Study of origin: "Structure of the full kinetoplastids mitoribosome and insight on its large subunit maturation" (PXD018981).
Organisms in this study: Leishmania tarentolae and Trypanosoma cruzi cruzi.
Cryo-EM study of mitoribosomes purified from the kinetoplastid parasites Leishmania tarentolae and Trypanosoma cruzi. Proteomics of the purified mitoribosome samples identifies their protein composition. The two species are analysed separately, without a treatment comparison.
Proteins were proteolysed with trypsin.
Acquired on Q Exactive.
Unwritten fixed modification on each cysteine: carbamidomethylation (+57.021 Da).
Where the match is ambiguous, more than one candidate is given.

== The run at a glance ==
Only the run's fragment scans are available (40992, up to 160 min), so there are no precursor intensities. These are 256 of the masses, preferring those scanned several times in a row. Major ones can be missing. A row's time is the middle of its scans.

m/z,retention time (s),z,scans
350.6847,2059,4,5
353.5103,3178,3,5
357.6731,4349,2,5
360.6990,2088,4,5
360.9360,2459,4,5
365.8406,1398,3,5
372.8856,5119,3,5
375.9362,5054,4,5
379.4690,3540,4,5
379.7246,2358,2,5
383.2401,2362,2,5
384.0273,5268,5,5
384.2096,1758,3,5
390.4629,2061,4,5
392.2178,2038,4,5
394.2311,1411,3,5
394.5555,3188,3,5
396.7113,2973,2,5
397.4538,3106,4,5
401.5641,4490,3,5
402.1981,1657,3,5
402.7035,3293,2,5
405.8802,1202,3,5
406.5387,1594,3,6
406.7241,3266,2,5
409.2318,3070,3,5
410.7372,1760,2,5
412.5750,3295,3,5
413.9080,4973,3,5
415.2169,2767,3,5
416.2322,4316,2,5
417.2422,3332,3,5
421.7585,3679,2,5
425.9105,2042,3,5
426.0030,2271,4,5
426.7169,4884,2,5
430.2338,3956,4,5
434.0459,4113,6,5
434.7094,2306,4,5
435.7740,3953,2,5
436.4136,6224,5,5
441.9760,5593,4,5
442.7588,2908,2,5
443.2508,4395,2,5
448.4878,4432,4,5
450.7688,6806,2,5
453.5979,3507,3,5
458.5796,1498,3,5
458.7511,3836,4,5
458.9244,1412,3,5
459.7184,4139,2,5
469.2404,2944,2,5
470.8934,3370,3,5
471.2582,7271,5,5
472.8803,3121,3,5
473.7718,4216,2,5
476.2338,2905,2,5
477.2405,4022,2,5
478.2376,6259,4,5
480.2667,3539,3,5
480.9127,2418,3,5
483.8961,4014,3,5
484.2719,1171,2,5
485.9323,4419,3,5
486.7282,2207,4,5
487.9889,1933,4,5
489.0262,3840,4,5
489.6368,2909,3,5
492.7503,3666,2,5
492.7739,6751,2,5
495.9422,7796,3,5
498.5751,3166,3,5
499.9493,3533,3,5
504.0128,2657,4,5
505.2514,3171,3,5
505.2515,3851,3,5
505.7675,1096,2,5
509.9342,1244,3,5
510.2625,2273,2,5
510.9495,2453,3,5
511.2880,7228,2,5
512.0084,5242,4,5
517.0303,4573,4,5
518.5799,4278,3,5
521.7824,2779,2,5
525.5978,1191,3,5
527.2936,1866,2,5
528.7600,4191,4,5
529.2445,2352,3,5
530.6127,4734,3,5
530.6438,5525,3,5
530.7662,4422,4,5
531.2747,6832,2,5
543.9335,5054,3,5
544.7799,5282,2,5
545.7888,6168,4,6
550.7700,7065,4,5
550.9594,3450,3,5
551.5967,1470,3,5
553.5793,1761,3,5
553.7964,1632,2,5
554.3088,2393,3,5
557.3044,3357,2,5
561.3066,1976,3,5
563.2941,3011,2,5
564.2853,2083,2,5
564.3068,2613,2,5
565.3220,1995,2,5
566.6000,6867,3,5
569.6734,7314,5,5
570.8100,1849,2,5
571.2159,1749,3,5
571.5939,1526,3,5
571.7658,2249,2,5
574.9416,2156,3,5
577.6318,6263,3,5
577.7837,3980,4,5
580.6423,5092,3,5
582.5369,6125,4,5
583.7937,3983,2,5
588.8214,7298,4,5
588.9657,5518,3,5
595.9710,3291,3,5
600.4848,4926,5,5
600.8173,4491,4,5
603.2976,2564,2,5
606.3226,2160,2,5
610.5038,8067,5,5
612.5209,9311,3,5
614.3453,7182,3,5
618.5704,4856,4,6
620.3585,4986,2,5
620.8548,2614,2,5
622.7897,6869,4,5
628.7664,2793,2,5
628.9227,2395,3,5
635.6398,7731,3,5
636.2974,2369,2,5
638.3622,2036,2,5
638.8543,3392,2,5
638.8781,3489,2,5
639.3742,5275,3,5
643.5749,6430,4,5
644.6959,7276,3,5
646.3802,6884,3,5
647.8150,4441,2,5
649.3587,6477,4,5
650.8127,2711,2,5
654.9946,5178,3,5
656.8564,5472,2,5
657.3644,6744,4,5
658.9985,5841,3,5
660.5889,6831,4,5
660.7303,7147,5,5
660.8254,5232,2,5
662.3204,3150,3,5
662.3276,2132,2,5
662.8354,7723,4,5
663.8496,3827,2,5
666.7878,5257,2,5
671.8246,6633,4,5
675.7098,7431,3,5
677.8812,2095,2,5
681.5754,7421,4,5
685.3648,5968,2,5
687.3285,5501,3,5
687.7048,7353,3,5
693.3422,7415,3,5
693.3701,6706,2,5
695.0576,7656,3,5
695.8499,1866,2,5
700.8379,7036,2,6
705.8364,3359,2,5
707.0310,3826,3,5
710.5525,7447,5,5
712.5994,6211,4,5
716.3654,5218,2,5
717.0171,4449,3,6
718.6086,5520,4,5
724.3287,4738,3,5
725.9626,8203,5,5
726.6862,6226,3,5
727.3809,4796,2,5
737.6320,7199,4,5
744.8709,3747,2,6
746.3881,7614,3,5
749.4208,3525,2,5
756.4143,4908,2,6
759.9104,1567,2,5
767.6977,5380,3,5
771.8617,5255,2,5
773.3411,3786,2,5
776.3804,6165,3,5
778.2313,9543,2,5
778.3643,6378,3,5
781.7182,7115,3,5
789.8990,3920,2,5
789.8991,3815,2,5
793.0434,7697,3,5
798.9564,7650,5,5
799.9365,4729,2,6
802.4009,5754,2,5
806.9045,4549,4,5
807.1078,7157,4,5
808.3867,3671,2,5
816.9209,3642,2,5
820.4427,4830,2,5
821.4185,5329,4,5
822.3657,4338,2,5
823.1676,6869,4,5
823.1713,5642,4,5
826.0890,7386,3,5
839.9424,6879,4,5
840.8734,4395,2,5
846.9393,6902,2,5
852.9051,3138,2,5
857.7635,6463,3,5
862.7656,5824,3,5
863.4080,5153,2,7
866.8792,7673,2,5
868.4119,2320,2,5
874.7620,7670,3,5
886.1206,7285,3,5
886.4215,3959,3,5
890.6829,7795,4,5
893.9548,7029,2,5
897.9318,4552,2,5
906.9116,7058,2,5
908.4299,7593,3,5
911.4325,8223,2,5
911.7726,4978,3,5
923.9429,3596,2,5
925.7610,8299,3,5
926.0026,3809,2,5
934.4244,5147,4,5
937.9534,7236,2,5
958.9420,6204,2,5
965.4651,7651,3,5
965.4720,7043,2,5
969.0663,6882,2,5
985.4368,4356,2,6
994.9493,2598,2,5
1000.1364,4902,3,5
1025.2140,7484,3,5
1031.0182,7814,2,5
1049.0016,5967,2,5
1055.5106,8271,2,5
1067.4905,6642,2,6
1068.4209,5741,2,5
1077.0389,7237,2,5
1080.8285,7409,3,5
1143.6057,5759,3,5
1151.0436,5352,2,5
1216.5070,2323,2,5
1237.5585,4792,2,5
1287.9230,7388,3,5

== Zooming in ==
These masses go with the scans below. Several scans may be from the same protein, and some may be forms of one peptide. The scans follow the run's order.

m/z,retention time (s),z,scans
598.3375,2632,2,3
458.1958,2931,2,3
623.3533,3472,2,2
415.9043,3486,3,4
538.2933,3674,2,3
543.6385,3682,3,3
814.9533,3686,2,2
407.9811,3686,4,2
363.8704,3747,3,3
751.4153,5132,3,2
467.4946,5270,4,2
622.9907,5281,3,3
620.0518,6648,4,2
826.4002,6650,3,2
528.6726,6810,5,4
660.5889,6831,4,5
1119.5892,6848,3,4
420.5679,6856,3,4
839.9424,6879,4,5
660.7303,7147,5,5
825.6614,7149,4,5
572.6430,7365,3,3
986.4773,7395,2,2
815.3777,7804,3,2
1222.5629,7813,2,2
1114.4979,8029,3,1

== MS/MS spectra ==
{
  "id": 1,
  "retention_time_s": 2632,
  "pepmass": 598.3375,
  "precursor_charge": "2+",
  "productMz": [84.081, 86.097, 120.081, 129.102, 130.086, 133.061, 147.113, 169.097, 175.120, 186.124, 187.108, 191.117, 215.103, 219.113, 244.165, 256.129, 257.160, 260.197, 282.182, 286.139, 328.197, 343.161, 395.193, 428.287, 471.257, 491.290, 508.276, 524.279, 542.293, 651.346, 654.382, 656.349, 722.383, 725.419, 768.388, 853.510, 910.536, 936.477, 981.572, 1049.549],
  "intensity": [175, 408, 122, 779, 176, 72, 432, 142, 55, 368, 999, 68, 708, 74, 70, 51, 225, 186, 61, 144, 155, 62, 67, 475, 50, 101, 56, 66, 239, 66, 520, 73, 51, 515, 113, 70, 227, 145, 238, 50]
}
What it could be:
* DVAGKAPEPAIK 99%
Ions assigned:
ion	m/z
K-17 immonium	84.081
L/I immonium	86.097
y1-18	129.102
y1-17	130.086
y1	147.113
int. AP	169.097
int. GK	186.124
a2	187.108
b2	215.103
int. AGK	257.160
y2	260.197
int. PAI	282.182
b3	286.139
int. AGKA	328.197
b4	343.161
int. APEP	395.193
y4	428.287
b5	471.257
y10^2+	491.290
int. PEPAI	508.276
b6-18	524.279
b6	542.293
y6	654.382
y7	725.419
b8	768.388
y8	853.510
y9	910.536
b10	936.477
y10	981.572

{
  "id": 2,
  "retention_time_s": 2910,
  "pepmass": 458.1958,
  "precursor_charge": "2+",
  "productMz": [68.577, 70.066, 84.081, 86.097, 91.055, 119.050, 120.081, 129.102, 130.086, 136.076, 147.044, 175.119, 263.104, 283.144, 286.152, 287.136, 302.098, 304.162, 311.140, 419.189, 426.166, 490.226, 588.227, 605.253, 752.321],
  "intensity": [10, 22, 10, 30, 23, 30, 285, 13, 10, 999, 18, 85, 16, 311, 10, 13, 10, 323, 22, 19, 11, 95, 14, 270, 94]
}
What it could be:
* YFDADER 99%
Ions assigned:
ion	m/z
F immonium	120.081
Y immonium	136.076
y1	175.119
int. FD	263.104
a2	283.144
y2-18	286.152
y2-17	287.136
int. DAD	302.098
y2	304.162
b2	311.140
y3	419.189
b3	426.166
y4	490.226
y5-17	588.227
y5	605.253
y6	752.321

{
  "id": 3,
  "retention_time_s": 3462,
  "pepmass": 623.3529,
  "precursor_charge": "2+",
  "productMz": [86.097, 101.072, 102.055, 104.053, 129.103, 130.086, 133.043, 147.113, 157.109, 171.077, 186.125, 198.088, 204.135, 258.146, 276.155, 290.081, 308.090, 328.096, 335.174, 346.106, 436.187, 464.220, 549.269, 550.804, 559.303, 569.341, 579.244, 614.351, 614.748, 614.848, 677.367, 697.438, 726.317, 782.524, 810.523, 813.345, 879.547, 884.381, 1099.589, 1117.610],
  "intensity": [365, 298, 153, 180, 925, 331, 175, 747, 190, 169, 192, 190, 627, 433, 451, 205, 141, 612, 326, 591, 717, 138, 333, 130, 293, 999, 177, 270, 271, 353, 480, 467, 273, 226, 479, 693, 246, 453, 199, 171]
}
What it could be:
* RLALDKLCEK 99%
Ions assigned:
ion	m/z
L/I immonium	86.097
E immonium	102.055
y1-18	129.103
y1-17	130.086
C(cam) immonium	133.043
y1	147.113
y2-18	258.146
y2	276.155
int. CE	290.081
y3	436.187
y4	549.269
b5	569.341
precursor-18^2+	614.351
precursor-17^2+	614.848
y5	677.367
b6	697.438
a7	782.524
b7	810.523
b9	1099.589

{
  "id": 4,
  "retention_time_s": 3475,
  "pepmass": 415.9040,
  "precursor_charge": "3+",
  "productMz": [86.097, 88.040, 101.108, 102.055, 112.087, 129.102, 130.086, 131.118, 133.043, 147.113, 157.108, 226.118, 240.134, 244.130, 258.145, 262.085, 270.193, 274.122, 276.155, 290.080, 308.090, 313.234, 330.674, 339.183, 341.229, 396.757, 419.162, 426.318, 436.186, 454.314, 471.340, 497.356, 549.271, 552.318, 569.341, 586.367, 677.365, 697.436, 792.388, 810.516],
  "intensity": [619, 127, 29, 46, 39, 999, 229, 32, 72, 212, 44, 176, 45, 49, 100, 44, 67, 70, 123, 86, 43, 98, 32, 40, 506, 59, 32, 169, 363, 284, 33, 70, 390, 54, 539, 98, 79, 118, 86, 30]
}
The same neutral mass as scan 3, at another charge and at about the same time. Shared peaks include that scan's b5, b6, b7, y1, y2, y3, y4 and y5.
What it could be:
* RLALDKLCEK 99%
Ions assigned:
ion	m/z
L/I immonium	86.097
D immonium	88.040
K immonium	101.108
E immonium	102.055
R-17 immonium	112.087
y1-18	129.102
y1-17	130.086
C(cam) immonium	133.043
y1	147.113
int. DK	244.130
y2-18	258.145
int. CE-28	262.085
b2	270.193
int. LC	274.122
y2	276.155
int. CE	290.080
a3	313.234
y5-17^2+	330.674
y5^2+	339.183
b3	341.229
b7-18^2+	396.757
y3-17	419.162
a4	426.318
y3	436.186
b4	454.314
y4	549.271
b5-17	552.318
b5	569.341
y5	677.365
b6	697.436
y6	792.388
b7	810.516

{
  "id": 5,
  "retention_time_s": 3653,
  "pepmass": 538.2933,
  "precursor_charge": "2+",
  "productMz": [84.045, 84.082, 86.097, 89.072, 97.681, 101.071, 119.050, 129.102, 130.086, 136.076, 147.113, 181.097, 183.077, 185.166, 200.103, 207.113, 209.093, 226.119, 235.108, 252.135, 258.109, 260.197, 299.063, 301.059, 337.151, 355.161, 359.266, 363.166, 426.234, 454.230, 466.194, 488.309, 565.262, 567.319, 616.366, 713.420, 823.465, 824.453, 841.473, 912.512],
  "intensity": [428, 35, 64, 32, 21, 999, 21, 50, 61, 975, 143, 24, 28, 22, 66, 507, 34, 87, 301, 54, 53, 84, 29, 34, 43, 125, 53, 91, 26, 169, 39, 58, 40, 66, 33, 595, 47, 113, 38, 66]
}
What it could be:
* YAQPQEVLK 99%
Ions assigned:
ion	m/z
E-18 immonium	84.045
K-17 immonium	84.082
L/I immonium	86.097
Q immonium	101.071
y1-18	129.102
y1-17	130.086
Y immonium	136.076
y1	147.113
int. AQ	200.103
a2	207.113
int. QP	226.119
b2	235.108
int. QE	258.109
y2	260.197
int. PQE-18	337.151
int. PQE	355.161
y3	359.266
b3	363.166
int. PQEV	454.230
y4	488.309
y5	616.366
y6	713.420
y7-18	823.465
y7-17	824.453
y7	841.473
y8	912.512

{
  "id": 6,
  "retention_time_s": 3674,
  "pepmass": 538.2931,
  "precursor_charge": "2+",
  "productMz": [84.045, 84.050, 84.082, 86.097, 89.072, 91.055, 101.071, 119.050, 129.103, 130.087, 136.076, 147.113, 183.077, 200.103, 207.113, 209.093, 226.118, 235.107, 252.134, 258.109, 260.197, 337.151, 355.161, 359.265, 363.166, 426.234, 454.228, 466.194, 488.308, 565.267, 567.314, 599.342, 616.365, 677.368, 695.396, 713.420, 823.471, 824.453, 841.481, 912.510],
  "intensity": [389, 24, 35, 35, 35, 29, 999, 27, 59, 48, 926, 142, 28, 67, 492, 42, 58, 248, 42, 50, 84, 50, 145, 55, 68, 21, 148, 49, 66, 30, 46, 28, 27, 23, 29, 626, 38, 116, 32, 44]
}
The same precursor as scan 5 and at about the same time. Shared peaks include that scan's y1, y2, y3, y4, y5, y6, y7 and y8.
What it could be:
* YAQPQEVLK 99%
Ions assigned:
ion	m/z
E-18 immonium	84.045
K-17 immonium	84.082
L/I immonium	86.097
Q immonium	101.071
y1-18	129.103
y1-17	130.087
Y immonium	136.076
y1	147.113
int. AQ	200.103
a2	207.113
int. QP	226.118
b2	235.107
int. QE	258.109
y2	260.197
int. PQE-18	337.151
int. PQE	355.161
y3	359.265
b3	363.166
int. PQEV	454.228
y4	488.308
int. PQEVL	567.314
y5-17	599.342
y5	616.365
y6	713.420
y7-18	823.471
y7-17	824.453
y7	841.481
y8	912.510

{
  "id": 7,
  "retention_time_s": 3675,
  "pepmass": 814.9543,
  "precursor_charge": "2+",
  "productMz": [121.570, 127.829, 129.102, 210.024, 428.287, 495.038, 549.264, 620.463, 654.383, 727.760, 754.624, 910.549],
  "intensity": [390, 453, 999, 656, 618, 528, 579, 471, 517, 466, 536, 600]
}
Relative to scan 1, the neutral mass is about 433.23 Da heavier. Recurring here: scan 1's y4, y6 and y9.
What it could be:
* GFTKDVAGKAPEPAIK 90%
Ions assigned:
ion	m/z
y1-18	129.102
y4	428.287
b5	549.264
y6	654.383
y9	910.549

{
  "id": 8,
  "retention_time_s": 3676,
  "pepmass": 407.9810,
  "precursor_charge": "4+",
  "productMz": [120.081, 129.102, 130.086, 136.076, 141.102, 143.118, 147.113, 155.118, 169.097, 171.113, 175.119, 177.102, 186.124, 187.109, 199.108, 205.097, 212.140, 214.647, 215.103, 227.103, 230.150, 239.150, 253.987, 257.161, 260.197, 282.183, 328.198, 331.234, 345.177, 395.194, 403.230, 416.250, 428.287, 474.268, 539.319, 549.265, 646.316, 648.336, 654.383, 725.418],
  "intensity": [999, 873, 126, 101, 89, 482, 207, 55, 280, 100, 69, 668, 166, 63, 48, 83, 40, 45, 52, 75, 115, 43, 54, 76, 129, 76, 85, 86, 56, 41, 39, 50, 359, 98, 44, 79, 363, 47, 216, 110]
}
The same neutral mass as scan 7, in a different charge state and at about the same time. Recurring here: that scan's b5, y4 and y6.
What it could be:
* GFTKDVAGKAPEPAIK 99%
Ions assigned:
ion	m/z
F immonium	120.081
y1-18	129.102
y1-17	130.086
int. AP-28	141.102
int. VA-28	143.118
y1	147.113
int. AP	169.097
int. VA	171.113
a2	177.102
int. GK	186.124
int. DV-28	187.109
int. PE-28	199.108
b2	205.097
int. TK-18	212.140
y4^2+	214.647
int. DV	215.103
int. PE	227.103
int. TK	230.150
int. AGK	257.161
y2	260.197
int. PAI	282.183
int. AGKA	328.198
y3	331.234
int. TKD	345.177
int. APEP	395.194
y4	428.287
y5-18	539.319
b5	549.265
b6	648.336
y6	654.383
y7	725.418

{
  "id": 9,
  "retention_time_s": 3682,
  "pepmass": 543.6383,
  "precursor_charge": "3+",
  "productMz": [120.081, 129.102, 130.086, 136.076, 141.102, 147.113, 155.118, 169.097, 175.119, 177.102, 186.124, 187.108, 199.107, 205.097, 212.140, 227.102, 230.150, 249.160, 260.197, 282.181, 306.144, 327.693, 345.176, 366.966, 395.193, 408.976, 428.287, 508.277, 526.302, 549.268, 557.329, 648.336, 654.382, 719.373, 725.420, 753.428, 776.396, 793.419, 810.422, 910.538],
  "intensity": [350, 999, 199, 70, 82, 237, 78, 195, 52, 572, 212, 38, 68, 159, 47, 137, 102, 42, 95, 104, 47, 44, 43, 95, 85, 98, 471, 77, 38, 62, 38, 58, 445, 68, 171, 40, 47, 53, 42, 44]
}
Same neutral mass as scan 7, in a different charge state and at about the same time. Shared peaks include scan 7's b5, y4, y6 and y9.
What it could be:
* GFTKDVAGKAPEPAIK 99%
Ions assigned:
ion	m/z
F immonium	120.081
y1-18	129.102
y1-17	130.086
int. AP-28	141.102
y1	147.113
int. AP	169.097
a2	177.102
int. GK	186.124
int. PE-28	199.107
b2	205.097
int. TK-18	212.140
int. PE	227.102
int. TK	230.150
y2	260.197
int. PAI	282.181
b3	306.144
y6^2+	327.693
int. TKD	345.176
int. APEP	395.193
y4	428.287
int. PEPAI	508.277
b5	549.268
y5	557.329
b6	648.336
y6	654.382
b7	719.373
y7	725.420
b8	776.396
y9	910.538

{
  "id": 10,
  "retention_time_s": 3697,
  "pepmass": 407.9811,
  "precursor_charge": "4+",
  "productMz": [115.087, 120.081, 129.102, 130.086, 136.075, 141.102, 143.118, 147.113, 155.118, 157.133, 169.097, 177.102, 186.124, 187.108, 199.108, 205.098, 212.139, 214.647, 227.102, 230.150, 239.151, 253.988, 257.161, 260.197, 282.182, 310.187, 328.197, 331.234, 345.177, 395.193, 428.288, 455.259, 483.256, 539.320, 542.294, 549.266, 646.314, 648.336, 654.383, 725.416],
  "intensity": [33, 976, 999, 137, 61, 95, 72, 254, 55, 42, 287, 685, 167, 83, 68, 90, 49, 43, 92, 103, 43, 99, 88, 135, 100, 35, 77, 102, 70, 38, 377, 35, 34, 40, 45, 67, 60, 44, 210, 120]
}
Same precursor as scan 8 and at about the same time. Shared peaks include that scan's b6, y1, y2, y3, y4, y4^2+, y6 and y7.
What it could be:
* GFTKDVAGKAPEPAIK 99%
Ions assigned:
ion	m/z
F immonium	120.081
y1-18	129.102
y1-17	130.086
int. AP-28	141.102
y1	147.113
int. AP	169.097
a2	177.102
int. GK	186.124
int. PE-28	199.108
b2	205.098
int. TK-18	212.139
y4^2+	214.647
int. PE	227.102
int. TK	230.150
int. AGK	257.161
y2	260.197
int. PAI	282.182
int. AGKA	328.197
y3	331.234
int. TKD	345.177
int. APEP	395.193
y4	428.288
y5-18	539.320
b5	549.266
b6	648.336
y6	654.383
y7	725.416

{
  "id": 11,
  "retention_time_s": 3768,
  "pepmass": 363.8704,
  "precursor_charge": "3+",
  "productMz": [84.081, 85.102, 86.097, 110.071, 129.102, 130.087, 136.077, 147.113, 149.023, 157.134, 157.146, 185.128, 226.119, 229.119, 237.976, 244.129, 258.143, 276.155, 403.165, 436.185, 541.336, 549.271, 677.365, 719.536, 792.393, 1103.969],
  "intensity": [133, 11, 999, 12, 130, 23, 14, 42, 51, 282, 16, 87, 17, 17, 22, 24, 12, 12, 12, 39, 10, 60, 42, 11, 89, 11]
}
Against scan 4, the neutral mass is about 156.10 Da lighter. Shared peaks include that scan's y1, y2, y3, y4, y5 and y6. Moved by the same mass: that scan's b3 to 185.128 (b2 here), b6 to 541.336 (b5 here).
What it could be:
* LALDKLCEK 99%
Ions assigned:
ion	m/z
K-17 immonium	84.081
L/I immonium	86.097
y1-18	129.102
y1-17	130.087
y1	147.113
a2	157.134
b2	185.128
int. LD	229.119
int. DK	244.129
y2-18	258.143
y2	276.155
int. LCE	403.165
y3	436.185
b5	541.336
y4	549.271
y5	677.365
y6	792.393

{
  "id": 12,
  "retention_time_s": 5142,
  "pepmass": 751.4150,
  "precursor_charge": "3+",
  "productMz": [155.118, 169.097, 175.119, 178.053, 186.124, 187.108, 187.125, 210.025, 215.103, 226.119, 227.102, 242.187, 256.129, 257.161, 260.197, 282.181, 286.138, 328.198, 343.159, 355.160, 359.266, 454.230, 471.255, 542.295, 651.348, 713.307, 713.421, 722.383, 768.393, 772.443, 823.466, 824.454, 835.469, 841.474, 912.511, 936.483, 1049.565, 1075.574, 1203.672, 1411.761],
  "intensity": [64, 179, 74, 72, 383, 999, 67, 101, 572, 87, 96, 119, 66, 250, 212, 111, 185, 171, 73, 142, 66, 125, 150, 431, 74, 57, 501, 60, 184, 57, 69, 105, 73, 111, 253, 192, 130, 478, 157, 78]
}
Against scan 1, the neutral mass is about 1056.56 Da heavier. The peaks in common include that scan's b2, b3, b4, b5, b6, b8, b10 and y2. Moved by the same mass: scan 1's y1 to 1203.672 (y10 here).
What it could be:
* DVAGKAPEPAIKYAQPQEVLK 99%
Ions assigned:
ion	m/z
int. AP	169.097
int. GK	186.124
a2	187.108
int. GK 13C	187.125
b2	215.103
int. QP	226.119
int. PE	227.102
y2-18	242.187
int. AGK	257.161
y2	260.197
int. PAI	282.181
b3	286.138
int. AGKA	328.198
b4	343.159
int. PQE	355.160
y3	359.266
b5-17	454.230
b5	471.255
b6	542.295
y6	713.421
b8	768.393
y7-18	823.466
y7-17	824.454
y7	841.474
y8	912.511
b10	936.483
b11	1049.565
y9	1075.574
y10	1203.672
b14	1411.761

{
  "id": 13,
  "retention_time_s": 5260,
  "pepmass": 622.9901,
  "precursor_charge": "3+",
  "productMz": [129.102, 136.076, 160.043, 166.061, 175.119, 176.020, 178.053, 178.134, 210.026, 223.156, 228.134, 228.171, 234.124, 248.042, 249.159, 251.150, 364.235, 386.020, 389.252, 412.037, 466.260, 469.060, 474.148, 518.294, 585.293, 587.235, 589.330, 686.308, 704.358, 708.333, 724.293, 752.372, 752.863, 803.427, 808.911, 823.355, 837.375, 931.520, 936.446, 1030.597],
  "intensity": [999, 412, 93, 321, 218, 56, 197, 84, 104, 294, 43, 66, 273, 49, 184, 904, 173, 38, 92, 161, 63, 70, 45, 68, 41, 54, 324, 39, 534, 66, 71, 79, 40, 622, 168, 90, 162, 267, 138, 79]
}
What it could be:
* LHLNDDEVKVDAETLR 99%
Ions assigned:
ion	m/z
y1	175.119
a2	223.156
int. LN	228.134
int. VK	228.171
b2	251.150
b3	364.235
y3	389.252
y8^2+	466.260
int. NDDE	474.148
y4	518.294
y15^3+	585.293
y5	589.330
y6	704.358
b6	708.333
y13^2+	752.372
y7	803.427
y14^2+	808.911
b7	837.375
y8	931.520
b8	936.446
y9	1030.597

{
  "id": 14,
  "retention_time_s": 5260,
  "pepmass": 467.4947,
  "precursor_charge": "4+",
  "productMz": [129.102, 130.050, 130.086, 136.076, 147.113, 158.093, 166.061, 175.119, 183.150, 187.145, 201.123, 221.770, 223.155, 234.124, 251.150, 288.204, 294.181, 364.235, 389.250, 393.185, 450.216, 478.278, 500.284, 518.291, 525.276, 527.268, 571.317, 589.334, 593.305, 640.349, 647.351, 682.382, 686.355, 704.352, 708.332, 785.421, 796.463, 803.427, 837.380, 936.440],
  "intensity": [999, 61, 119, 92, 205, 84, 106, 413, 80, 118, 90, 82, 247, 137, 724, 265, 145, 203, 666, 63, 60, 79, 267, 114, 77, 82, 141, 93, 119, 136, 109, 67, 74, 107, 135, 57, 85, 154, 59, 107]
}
Same neutral mass as scan 13, at another charge and at about the same time. The peaks in common include that scan's b7, b8, y1, y3, y4, y5, y6 and y7.
What it could be:
* LHLNDDEVKVDAETLR 99%
Ions assigned:
ion	m/z
y1-17	158.093
y1	175.119
a2	223.155
b2	251.150
y2	288.204
b3	364.235
y3	389.250
b4	478.278
y4-18	500.284
y4	518.291
y5-18	571.317
y5	589.334
b5	593.305
y6-18	686.355
y6	704.352
b6	708.332
y7-18	785.421
y7	803.427
b7	837.380
b8	936.440

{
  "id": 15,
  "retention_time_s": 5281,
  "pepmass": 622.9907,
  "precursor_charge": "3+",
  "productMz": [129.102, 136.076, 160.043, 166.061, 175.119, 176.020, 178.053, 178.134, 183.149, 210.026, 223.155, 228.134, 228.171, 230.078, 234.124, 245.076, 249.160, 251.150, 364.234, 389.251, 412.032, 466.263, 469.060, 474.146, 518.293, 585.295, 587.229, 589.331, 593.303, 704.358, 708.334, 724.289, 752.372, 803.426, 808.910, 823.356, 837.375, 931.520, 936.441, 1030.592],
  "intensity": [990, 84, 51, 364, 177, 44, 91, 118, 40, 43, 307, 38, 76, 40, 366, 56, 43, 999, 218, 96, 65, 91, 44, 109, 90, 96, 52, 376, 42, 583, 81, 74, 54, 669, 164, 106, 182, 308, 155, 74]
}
The same neutral mass as scan 14, in a different charge state and at about the same time. The peaks in common include that scan's b7, b8, y1, y3, y4, y5, y6 and y7.
What it could be:
* LHLNDDEVKVDAETLR 99%
Ions assigned:
ion	m/z
y1	175.119
a2	223.155
int. LN	228.134
int. VK	228.171
int. ND	230.078
int. DE	245.076
b2	251.150
b3	364.234
y3	389.251
y8^2+	466.263
int. NDDE	474.146
y4	518.293
y15^3+	585.295
y5	589.331
b5	593.303
y6	704.358
b6	708.334
y13^2+	752.372
y7	803.426
y14^2+	808.910
b7	837.375
y8	931.520
b8	936.441
y9	1030.592

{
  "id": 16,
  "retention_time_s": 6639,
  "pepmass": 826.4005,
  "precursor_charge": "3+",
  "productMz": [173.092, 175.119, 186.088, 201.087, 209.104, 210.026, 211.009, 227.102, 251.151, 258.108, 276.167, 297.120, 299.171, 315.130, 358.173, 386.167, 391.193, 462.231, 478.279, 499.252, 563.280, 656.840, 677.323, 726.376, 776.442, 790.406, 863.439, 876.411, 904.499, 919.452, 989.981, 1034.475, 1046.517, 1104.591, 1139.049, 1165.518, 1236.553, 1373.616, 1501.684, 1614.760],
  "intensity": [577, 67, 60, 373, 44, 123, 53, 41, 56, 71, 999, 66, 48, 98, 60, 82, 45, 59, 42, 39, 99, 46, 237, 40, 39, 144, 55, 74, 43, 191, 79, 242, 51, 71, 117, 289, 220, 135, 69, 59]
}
What it could be:
* AEGGALNLHLQHAMDELNTADTR 99%
Ions assigned:
ion	m/z
a2	173.092
y1	175.119
int. GGA	186.088
b2	201.087
int. HA	209.104
int. LH	251.151
b3	258.108
y2	276.167
b4-18	297.120
int. ALN	299.171
b4	315.130
a5	358.173
b5	386.167
y3	391.193
y4	462.231
int. LNLH	478.279
b6	499.252
y5	563.280
b13^2+	656.840
y6	677.323
b8	726.376
y7	790.406
b9	863.439
y15^2+	876.411
y8	919.452
y17^2+	989.981
y9	1034.475
y18^2+	1046.517
y21^2+	1139.049
y10	1165.518
y11	1236.553
y12	1373.616
y13	1501.684
y14	1614.760

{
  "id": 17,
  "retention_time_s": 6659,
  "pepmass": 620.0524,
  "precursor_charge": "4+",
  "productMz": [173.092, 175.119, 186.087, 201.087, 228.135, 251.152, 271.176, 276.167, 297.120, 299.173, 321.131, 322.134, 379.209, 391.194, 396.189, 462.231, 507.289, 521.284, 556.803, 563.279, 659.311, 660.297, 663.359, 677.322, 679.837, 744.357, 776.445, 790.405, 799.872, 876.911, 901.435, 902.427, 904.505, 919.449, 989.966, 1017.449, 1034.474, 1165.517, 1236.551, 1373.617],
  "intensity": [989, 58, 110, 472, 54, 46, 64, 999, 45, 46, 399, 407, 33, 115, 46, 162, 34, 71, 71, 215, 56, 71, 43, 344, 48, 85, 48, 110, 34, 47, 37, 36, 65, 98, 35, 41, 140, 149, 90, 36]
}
The same neutral mass as scan 16, at another charge and at about the same time. Shared peaks include scan 16's y6, y7, y8, y9, y10, y11, y12 and y17^2+.
What it could be:
* AEGGALNLHLQHAMDELNTADTR 99%
Ions assigned:
ion	m/z
a2	173.092
y1	175.119
int. GGA	186.087
b2	201.087
int. LN	228.135
int. LH	251.152
y2	276.167
b4-18	297.120
int. ALN	299.173
int. HLQ	379.209
y3	391.194
y4	462.231
y5	563.279
y6-18	659.311
y6-17	660.297
y6	677.322
y7	790.405
y8-18	901.435
y8-17	902.427
y8	919.449
y17^2+	989.966
y9-17	1017.449
y9	1034.474
y10	1165.517
y11	1236.551
y12	1373.617

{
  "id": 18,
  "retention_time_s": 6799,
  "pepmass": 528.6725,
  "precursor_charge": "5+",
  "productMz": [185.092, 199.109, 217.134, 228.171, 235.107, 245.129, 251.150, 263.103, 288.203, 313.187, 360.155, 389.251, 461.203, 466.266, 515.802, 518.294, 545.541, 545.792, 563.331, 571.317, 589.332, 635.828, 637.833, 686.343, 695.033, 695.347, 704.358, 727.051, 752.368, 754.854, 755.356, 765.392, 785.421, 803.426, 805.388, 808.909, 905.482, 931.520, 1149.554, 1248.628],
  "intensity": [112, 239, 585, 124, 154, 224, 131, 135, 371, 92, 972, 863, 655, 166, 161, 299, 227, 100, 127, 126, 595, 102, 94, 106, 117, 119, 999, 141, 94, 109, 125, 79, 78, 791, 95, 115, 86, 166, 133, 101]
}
Compared with scan 15, the neutral mass is about 772.38 Da heavier. Shared peaks include that scan's y4, y5, y6, y7, y8, y8^2+, y13^2+ and y14^2+.
What it could be:
* TPFDPSKLHLNDDEVKVDAETLR 99%
Ions assigned:
ion	m/z
int. PS	185.092
b2	199.109
int. PF-28	217.134
int. VK	228.171
int. FD-28	235.107
int. PF	245.129
int. LH	251.150
int. FD	263.103
y2	288.203
int. PSK	313.187
int. PFD	360.155
y3	389.251
b4	461.203
y8^2+	466.266
y9^2+	515.802
y4	518.294
int. PSKLH	563.331
y5-18	571.317
y5	589.332
y11^2+	637.833
y6-18	686.343
y12^2+	695.347
y6	704.358
y19^3+	727.051
y13^2+	752.368
y20^3+	765.392
y7-18	785.421
y7	803.426
y14^2+	808.909
y8	931.520

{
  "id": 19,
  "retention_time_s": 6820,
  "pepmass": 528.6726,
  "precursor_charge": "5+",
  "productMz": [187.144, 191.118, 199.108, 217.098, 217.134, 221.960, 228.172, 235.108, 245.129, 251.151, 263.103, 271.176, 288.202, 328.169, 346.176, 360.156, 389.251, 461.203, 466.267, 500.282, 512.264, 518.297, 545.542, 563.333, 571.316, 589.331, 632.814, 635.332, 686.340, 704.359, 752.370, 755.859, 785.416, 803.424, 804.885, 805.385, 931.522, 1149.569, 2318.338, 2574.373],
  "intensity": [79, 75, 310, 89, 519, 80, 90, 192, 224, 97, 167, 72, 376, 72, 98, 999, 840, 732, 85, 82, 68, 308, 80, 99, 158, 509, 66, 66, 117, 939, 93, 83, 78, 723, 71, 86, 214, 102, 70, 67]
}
Same precursor as scan 18 and at about the same time. Shared peaks include scan 18's y3, y4, y5, y6, y7, y8, y8^2+ and y13^2+.
What it could be:
* TPFDPSKLHLNDDEVKVDAETLR 99%
Ions assigned:
ion	m/z
b2	199.108
int. PF-28	217.134
int. VK	228.172
int. FD-28	235.108
int. PF	245.129
int. LH	251.151
int. FD	263.103
y2-17	271.176
y2	288.202
b3-18	328.169
b3	346.176
int. PFD	360.156
y3	389.251
b4	461.203
y8^2+	466.267
y4-18	500.282
b9^2+	512.264
y4	518.297
int. PSKLH	563.333
y5-18	571.316
y5	589.331
y6-18	686.340
y6	704.359
y13^2+	752.370
y7-18	785.416
y7	803.424
b14^2+	805.385
y8	931.522

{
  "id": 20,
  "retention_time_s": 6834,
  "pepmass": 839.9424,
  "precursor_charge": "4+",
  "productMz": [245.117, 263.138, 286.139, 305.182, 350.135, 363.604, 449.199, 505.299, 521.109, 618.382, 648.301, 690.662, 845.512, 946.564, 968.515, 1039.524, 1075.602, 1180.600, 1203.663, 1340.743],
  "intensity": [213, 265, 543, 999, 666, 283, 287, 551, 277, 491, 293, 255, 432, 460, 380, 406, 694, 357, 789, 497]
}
What it could be:
* AQYGEVVGQGYKVPVVDVQHQETGAVLTVSAK 90%
Ions assigned:
ion	m/z
int. GEV	286.139
y3	305.182
int. YGE	350.135
y5	505.299
y6	618.382
b6	648.301
y9	845.512
y10	946.564
y11	1075.602
y12	1203.663

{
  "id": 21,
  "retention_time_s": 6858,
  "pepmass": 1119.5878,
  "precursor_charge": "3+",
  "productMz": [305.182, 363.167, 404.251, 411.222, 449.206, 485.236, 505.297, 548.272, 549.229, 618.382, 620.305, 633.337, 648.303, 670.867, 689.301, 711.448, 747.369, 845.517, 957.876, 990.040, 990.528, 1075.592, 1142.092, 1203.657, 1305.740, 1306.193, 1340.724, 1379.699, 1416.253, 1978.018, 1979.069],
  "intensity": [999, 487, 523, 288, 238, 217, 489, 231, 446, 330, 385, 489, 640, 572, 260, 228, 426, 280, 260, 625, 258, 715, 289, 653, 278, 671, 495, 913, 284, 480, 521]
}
Same neutral mass as scan 20, in a different charge state and at about the same time. Recurring here: that scan's b6, y3, y5, y6, y9, y11 and y12.
What it could be:
* AQYGEVVGQGYKVPVVDVQHQETGAVLTVSAK 90%
Ions assigned:
ion	m/z
y3	305.182
b3	363.167
y4	404.251
int. PVVD	411.222
int. YGEV	449.206
y5	505.297
b5	549.229
y6	618.382
a6	620.305
b6	648.303
y13^2+	670.867
b7	747.369
y9	845.517
y11	1075.592
y12	1203.657
y13	1340.724
b13	1379.699

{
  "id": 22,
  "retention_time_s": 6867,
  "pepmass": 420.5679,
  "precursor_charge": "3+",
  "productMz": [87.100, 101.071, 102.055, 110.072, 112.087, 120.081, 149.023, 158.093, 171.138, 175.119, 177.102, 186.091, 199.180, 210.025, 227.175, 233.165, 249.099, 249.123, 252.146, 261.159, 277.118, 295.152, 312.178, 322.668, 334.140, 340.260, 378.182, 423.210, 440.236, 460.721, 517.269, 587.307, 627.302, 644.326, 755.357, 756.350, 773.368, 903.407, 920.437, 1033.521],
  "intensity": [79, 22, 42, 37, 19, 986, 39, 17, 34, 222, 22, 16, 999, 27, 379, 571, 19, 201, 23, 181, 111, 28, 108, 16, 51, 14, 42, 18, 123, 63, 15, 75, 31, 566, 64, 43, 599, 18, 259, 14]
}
What it could be:
* LLLFEGFQHR 99%
Ions assigned:
ion	m/z
Q immonium	101.071
E immonium	102.055
H immonium	110.072
R-17 immonium	112.087
F immonium	120.081
y1-17	158.093
y1	175.119
a2	199.180
b2	227.175
int. LF-28	233.165
int. FE-28	249.123
int. LF	261.159
int. FE	277.118
y2-17	295.152
y2	312.178
y5^2+	322.668
int. FEG	334.140
b3	340.260
y6-18^2+	378.182
y3-17	423.210
y3	440.236
y7^2+	460.721
y8^2+	517.269
y4	587.307
y5-17	627.302
y5	644.326
y6-18	755.357
y6	773.368
y7-17	903.407
y7	920.437
y8	1033.521

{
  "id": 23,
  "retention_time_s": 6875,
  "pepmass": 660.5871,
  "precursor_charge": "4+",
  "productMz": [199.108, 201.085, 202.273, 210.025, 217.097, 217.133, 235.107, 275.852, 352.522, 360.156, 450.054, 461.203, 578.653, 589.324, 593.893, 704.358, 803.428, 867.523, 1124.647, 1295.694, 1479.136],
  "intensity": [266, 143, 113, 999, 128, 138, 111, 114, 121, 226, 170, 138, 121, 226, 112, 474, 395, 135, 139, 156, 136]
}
The same neutral mass as scan 18, in a different charge state. Recurring here: that scan's b2, b4, y5, y6 and y7.
What it could be:
* TPFDPSKLHLNDDEVKVDAETLR 60%
Ions assigned:
ion	m/z
b2	199.108
int. PFD	360.156
b4	461.203
y5	589.324
y6	704.358
y7	803.428

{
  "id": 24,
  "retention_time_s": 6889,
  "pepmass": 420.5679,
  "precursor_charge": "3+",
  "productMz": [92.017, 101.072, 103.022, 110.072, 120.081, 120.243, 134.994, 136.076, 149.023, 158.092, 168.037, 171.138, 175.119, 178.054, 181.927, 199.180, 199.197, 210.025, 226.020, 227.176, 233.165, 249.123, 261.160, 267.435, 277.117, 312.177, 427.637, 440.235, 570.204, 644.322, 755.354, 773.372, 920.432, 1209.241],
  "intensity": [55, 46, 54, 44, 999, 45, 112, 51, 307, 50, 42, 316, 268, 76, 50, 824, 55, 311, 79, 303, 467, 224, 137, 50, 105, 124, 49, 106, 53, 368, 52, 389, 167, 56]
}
Same precursor as scan 22 and at about the same time. The peaks in common include scan 22's b2, y1, y2, y3, y5, y6 and y7.
What it could be:
* LLLFEGFQHR 99%
Ions assigned:
ion	m/z
H immonium	110.072
F immonium	120.081
y1-17	158.092
y1	175.119
a2	199.180
b2	227.176
int. LF-28	233.165
int. FE-28	249.123
int. LF	261.160
int. FE	277.117
y2	312.177
y3	440.235
y5	644.322
y6-18	755.354
y6	773.372
y7	920.432

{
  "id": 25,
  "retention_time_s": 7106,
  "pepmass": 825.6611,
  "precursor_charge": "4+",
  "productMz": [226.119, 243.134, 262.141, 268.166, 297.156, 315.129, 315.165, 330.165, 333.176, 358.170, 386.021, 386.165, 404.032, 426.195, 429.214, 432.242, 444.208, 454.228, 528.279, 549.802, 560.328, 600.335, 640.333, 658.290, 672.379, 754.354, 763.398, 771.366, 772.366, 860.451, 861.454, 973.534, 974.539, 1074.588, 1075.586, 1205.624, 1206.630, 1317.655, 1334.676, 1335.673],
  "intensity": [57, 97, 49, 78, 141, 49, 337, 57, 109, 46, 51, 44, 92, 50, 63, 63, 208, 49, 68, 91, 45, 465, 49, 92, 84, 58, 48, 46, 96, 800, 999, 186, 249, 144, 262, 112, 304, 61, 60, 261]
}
What it could be:
* AEGGALNLHLQHAMDELNTADTREHILSSR 60%
Ions assigned:
ion	m/z
b4	315.129
a5	358.170
b5	386.165
y9^2+	549.802
b15-17^2+	771.366
y23-17^2+	1335.673

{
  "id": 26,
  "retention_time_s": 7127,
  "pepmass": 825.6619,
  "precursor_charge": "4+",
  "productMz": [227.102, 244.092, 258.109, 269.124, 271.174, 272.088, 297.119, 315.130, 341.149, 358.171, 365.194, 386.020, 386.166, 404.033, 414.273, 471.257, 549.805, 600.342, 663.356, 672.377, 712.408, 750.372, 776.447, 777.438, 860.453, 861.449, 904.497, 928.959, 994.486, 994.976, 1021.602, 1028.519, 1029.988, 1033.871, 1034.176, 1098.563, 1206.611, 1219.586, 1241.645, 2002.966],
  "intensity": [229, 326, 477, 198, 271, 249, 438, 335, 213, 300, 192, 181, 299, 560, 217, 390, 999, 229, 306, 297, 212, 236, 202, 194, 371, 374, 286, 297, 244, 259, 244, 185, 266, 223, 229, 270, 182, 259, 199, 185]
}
Compared with scan 16, the neutral mass is about 822.44 Da heavier. Recurring here: that scan's b3, b4 and b5.
What it could be:
* AEGGALNLHLQHAMDELNTADTREHILSSR 90%
Ions assigned:
ion	m/z
int. EGG	244.092
b3	258.109
b4-18	297.119
b4	315.130
a5	358.171
int. NLH	365.194
b5	386.166
y9^2+	549.805
y6	712.408
y13^2+	750.372
y16^2+	928.959
y17^2+	994.486
y18^2+	1029.988
y28^3+	1033.871
b12	1241.645

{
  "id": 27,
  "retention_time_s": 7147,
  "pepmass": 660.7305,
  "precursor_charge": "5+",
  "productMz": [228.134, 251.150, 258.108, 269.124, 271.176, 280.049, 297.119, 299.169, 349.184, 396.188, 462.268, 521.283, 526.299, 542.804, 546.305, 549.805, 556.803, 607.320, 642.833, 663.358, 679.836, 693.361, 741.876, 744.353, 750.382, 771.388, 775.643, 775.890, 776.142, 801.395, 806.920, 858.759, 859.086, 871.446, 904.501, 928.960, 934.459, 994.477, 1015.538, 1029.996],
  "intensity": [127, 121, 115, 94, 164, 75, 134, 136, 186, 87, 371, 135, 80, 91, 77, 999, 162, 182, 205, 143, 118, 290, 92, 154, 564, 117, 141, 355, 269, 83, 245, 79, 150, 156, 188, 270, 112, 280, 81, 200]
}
The same neutral mass as scan 26, at another charge and at about the same time. The peaks in common include scan 26's b3, y9^2+, y13^2+, y16^2+, y17^2+ and y18^2+.
What it could be:
* AEGGALNLHLQHAMDELNTADTREHILSSR 99%
Ions assigned:
ion	m/z
int. LN	228.134
int. LH	251.150
b3	258.108
b4-18	297.119
y3	349.184
y4	462.268
y9^2+	549.805
y10^2+	607.320
y11^2+	642.833
y12^2+	693.361
y13-17^2+	741.876
y13^2+	750.382
y14^2+	806.920
y22^3+	858.759
y22^3+ 13C	859.086
y15^2+	871.446
y16^2+	928.960
y24^3+	934.459
y17^2+	994.477
y18^2+	1029.996

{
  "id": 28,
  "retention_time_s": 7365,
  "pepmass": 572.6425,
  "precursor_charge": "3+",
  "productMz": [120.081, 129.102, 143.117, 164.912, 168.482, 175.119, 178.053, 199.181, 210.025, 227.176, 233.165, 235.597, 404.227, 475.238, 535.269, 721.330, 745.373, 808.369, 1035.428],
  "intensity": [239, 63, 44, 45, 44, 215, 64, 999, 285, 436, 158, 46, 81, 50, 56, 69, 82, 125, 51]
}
Relative to scan 22, the neutral mass is about 456.22 Da heavier. Recurring here: scan 22's b2 and y1. Moved by the same mass, divided by the ion's charge: scan 22's y8^2+ to 745.373 (y11^2+ here).
What it could be:
* LLLFEGFQHRWNR 90%
Ions assigned:
ion	m/z
F immonium	120.081
y1	175.119
a2	199.181
b2	227.176
y3	475.238
y11^2+	745.373

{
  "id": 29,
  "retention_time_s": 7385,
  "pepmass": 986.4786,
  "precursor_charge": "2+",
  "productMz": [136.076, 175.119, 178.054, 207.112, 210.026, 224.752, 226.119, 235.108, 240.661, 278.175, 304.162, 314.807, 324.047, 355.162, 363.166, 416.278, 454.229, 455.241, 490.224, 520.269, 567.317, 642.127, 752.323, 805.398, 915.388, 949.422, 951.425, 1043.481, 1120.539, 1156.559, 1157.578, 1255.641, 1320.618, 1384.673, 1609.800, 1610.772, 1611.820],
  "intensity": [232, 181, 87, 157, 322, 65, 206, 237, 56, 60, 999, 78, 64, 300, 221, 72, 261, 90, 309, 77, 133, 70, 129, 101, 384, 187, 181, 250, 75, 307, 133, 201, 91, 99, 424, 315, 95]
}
Relative to scan 5, the neutral mass is about 896.37 Da heavier. Shared peaks include scan 5's b2 and b3. Moved by the same mass: scan 5's y1 to 1043.481 (y8 here), y2 to 1156.559 (y9 here), y3 to 1255.641 (y10 here), y4 to 1384.673 (y11 here), y6 to 1609.800 (y13 here).
What it could be:
* YAQPQEVLKYFDADER 99%
Ions assigned:
ion	m/z
Y immonium	136.076
y1	175.119
a2	207.112
int. QP	226.119
b2	235.108
y2	304.162
int. PQE	355.162
b3	363.166
int. PQEV	454.229
y4	490.224
int. PQEVL	567.317
y6	752.323
y13^2+	805.398
y7	915.388
y8	1043.481
y9	1156.559
y10	1255.641
y11	1384.673
y13	1609.800

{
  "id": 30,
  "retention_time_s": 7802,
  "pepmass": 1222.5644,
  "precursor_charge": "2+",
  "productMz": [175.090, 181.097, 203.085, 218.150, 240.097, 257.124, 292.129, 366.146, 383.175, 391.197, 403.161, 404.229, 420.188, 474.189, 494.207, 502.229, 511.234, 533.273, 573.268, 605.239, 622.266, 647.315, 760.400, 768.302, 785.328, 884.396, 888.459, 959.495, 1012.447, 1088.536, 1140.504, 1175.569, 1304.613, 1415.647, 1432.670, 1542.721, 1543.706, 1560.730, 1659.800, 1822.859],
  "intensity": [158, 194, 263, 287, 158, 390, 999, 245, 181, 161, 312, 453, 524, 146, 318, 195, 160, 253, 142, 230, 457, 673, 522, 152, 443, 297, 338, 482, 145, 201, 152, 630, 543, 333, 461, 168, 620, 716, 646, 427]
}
What it could be:
* AMYQQYVQQESEAQLNEWAK 99%
Ions assigned:
ion	m/z
a2	175.090
b2	203.085
y2	218.150
int. QQ	257.124
int. YQ	292.129
b3	366.146
int. QYV	391.197
y3	404.229
int. YQQ	420.188
b4	494.207
y4	533.273
b5-17	605.239
b5	622.266
y5	647.315
y6	760.400
b6-17	768.302
b6	785.328
b7	884.396
y7	888.459
y8	959.495
b8	1012.447
y9	1088.536
b9	1140.504
y10	1175.569
y11	1304.613
y12-17	1415.647
y12	1432.670
y13-18	1542.721
y13-17	1543.706
y13	1560.730
y14	1659.800
y15	1822.859

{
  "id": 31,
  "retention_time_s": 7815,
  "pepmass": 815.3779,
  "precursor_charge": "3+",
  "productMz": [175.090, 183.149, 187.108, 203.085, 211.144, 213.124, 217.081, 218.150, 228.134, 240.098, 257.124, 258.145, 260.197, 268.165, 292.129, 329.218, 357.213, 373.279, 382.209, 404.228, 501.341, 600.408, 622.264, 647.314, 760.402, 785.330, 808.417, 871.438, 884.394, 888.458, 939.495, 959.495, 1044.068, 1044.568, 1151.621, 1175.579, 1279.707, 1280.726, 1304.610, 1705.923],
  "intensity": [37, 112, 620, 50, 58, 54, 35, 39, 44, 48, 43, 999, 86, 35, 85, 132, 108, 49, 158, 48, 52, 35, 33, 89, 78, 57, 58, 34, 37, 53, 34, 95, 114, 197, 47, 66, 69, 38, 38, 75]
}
Same neutral mass as scan 30, at another charge and at about the same time. Shared peaks include scan 30's y2, y3, y5, y6, y7, y8, y10 and y11.
What it could be:
* AMYQQYVQQESEAQLNEWAK 99%
Ions assigned:
ion	m/z
a2	175.090
b2	203.085
y2	218.150
y3	404.228
b5	622.264
y5	647.314
y6	760.402
b6	785.330
y7-17	871.438
b7	884.394
y7	888.458
y8	959.495
y10	1175.579
y11	1304.610
Likely interfering peptide: SVAVPLGNPETVKQMYEVQILK/3 at m/z 815.11, with b2 187.108, b3 258.145, y2 260.197, b4 357.213, y3 373.279, y4 501.341, y5 600.408, y10 1279.707, y14 1705.923

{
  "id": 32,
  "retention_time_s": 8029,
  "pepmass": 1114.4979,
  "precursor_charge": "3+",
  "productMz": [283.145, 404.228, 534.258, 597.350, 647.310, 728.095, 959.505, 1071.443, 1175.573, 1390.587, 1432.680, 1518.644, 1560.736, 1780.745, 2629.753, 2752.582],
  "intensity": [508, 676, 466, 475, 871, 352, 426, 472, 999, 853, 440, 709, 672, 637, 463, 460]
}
What it could be:
* YFDADERAMYQQYVQQESEAQLNEWAK isolated at M+1 90%
Ions assigned:
ion	m/z
a2	283.145
y3	404.228
y5	647.310
y8	959.505
y10	1175.573
b11	1390.587
y12	1432.680
b12	1518.644
y13	1560.736
b14	1780.745

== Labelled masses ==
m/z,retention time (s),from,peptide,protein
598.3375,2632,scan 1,DVAGKAPEPAIK,Uncharacterized protein (A0A640KKQ5)
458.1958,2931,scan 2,YFDADER,Uncharacterized protein (A0A640KKQ5)
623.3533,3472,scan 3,RLALDKLCEK,Uncharacterized protein (A0A640KKQ5)
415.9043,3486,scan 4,RLALDKLCEK,Uncharacterized protein (A0A640KKQ5)
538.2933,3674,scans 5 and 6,YAQPQEVLK,Uncharacterized protein (A0A640KKQ5)
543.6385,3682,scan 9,GFTKDVAGKAPEPAIK,Uncharacterized protein (A0A640KKQ5)
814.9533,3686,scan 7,GFTKDVAGKAPEPAIK,Uncharacterized protein (A0A640KKQ5)
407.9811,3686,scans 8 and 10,GFTKDVAGKAPEPAIK,Uncharacterized protein (A0A640KKQ5)
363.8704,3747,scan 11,LALDKLCEK,Uncharacterized protein (A0A640KKQ5)
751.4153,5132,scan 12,DVAGKAPEPAIKYAQPQEVLK,Uncharacterized protein (A0A640KKQ5)
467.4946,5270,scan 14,LHLNDDEVKVDAETLR,Uncharacterized protein (A0A640KKQ5)
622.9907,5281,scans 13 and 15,LHLNDDEVKVDAETLR,Uncharacterized protein (A0A640KKQ5)
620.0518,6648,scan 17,AEGGALNLHLQHAMDELNTADTR,Uncharacterized protein (A0A640KKQ5)
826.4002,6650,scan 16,AEGGALNLHLQHAMDELNTADTR,Uncharacterized protein (A0A640KKQ5)
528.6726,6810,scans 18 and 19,TPFDPSKLHLNDDEVKVDAETLR,Uncharacterized protein (A0A640KKQ5)
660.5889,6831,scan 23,TPFDPSKLHLNDDEVKVDAETLR (uncertain),"Uncharacterized protein (A0A640KKQ5), if the peptide is right"
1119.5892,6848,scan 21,AQYGEVVGQGYKVPVVDVQHQETGAVLTVSAK,Uncharacterized protein (A0A640KKQ5)
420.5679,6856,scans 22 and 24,LLLFEGFQHR,Uncharacterized protein (A0A640KKQ5)
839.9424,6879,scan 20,AQYGEVVGQGYKVPVVDVQHQETGAVLTVSAK,Uncharacterized protein (A0A640KKQ5)
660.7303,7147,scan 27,AEGGALNLHLQHAMDELNTADTREHILSSR,Uncharacterized protein (A0A640KKQ5)
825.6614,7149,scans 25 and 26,AEGGALNLHLQHAMDELNTADTREHILSSR,Uncharacterized protein (A0A640KKQ5)
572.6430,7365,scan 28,LLLFEGFQHRWNR,Uncharacterized protein (A0A640KKQ5)
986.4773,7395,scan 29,YAQPQEVLKYFDADER,Uncharacterized protein (A0A640KKQ5)
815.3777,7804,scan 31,AMYQQYVQQESEAQLNEWAK,Uncharacterized protein (A0A640KKQ5)
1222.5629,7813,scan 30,AMYQQYVQQESEAQLNEWAK,Uncharacterized protein (A0A640KKQ5)
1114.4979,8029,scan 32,YFDADERAMYQQYVQQESEAQLNEWAK isolated at M+1,Uncharacterized protein (A0A640KKQ5)

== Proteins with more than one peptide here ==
- Scans 1, 2, 3, 4, 5, 6, 7, 8, 9, 10, 11, 12, 13, 14, 15, 16, 17, 18, 19, 20, 21, 22, 24, 26, 27, 28, 29, 30, 31 and 32: 17 peptides of Uncharacterized protein (LtaPh_2719700, A0A640KKQ5). These scans cover residues 614-646, 666-695, 700-764 and 776-807 of its 1249 residues. Scans 23 and 25 may belong here too.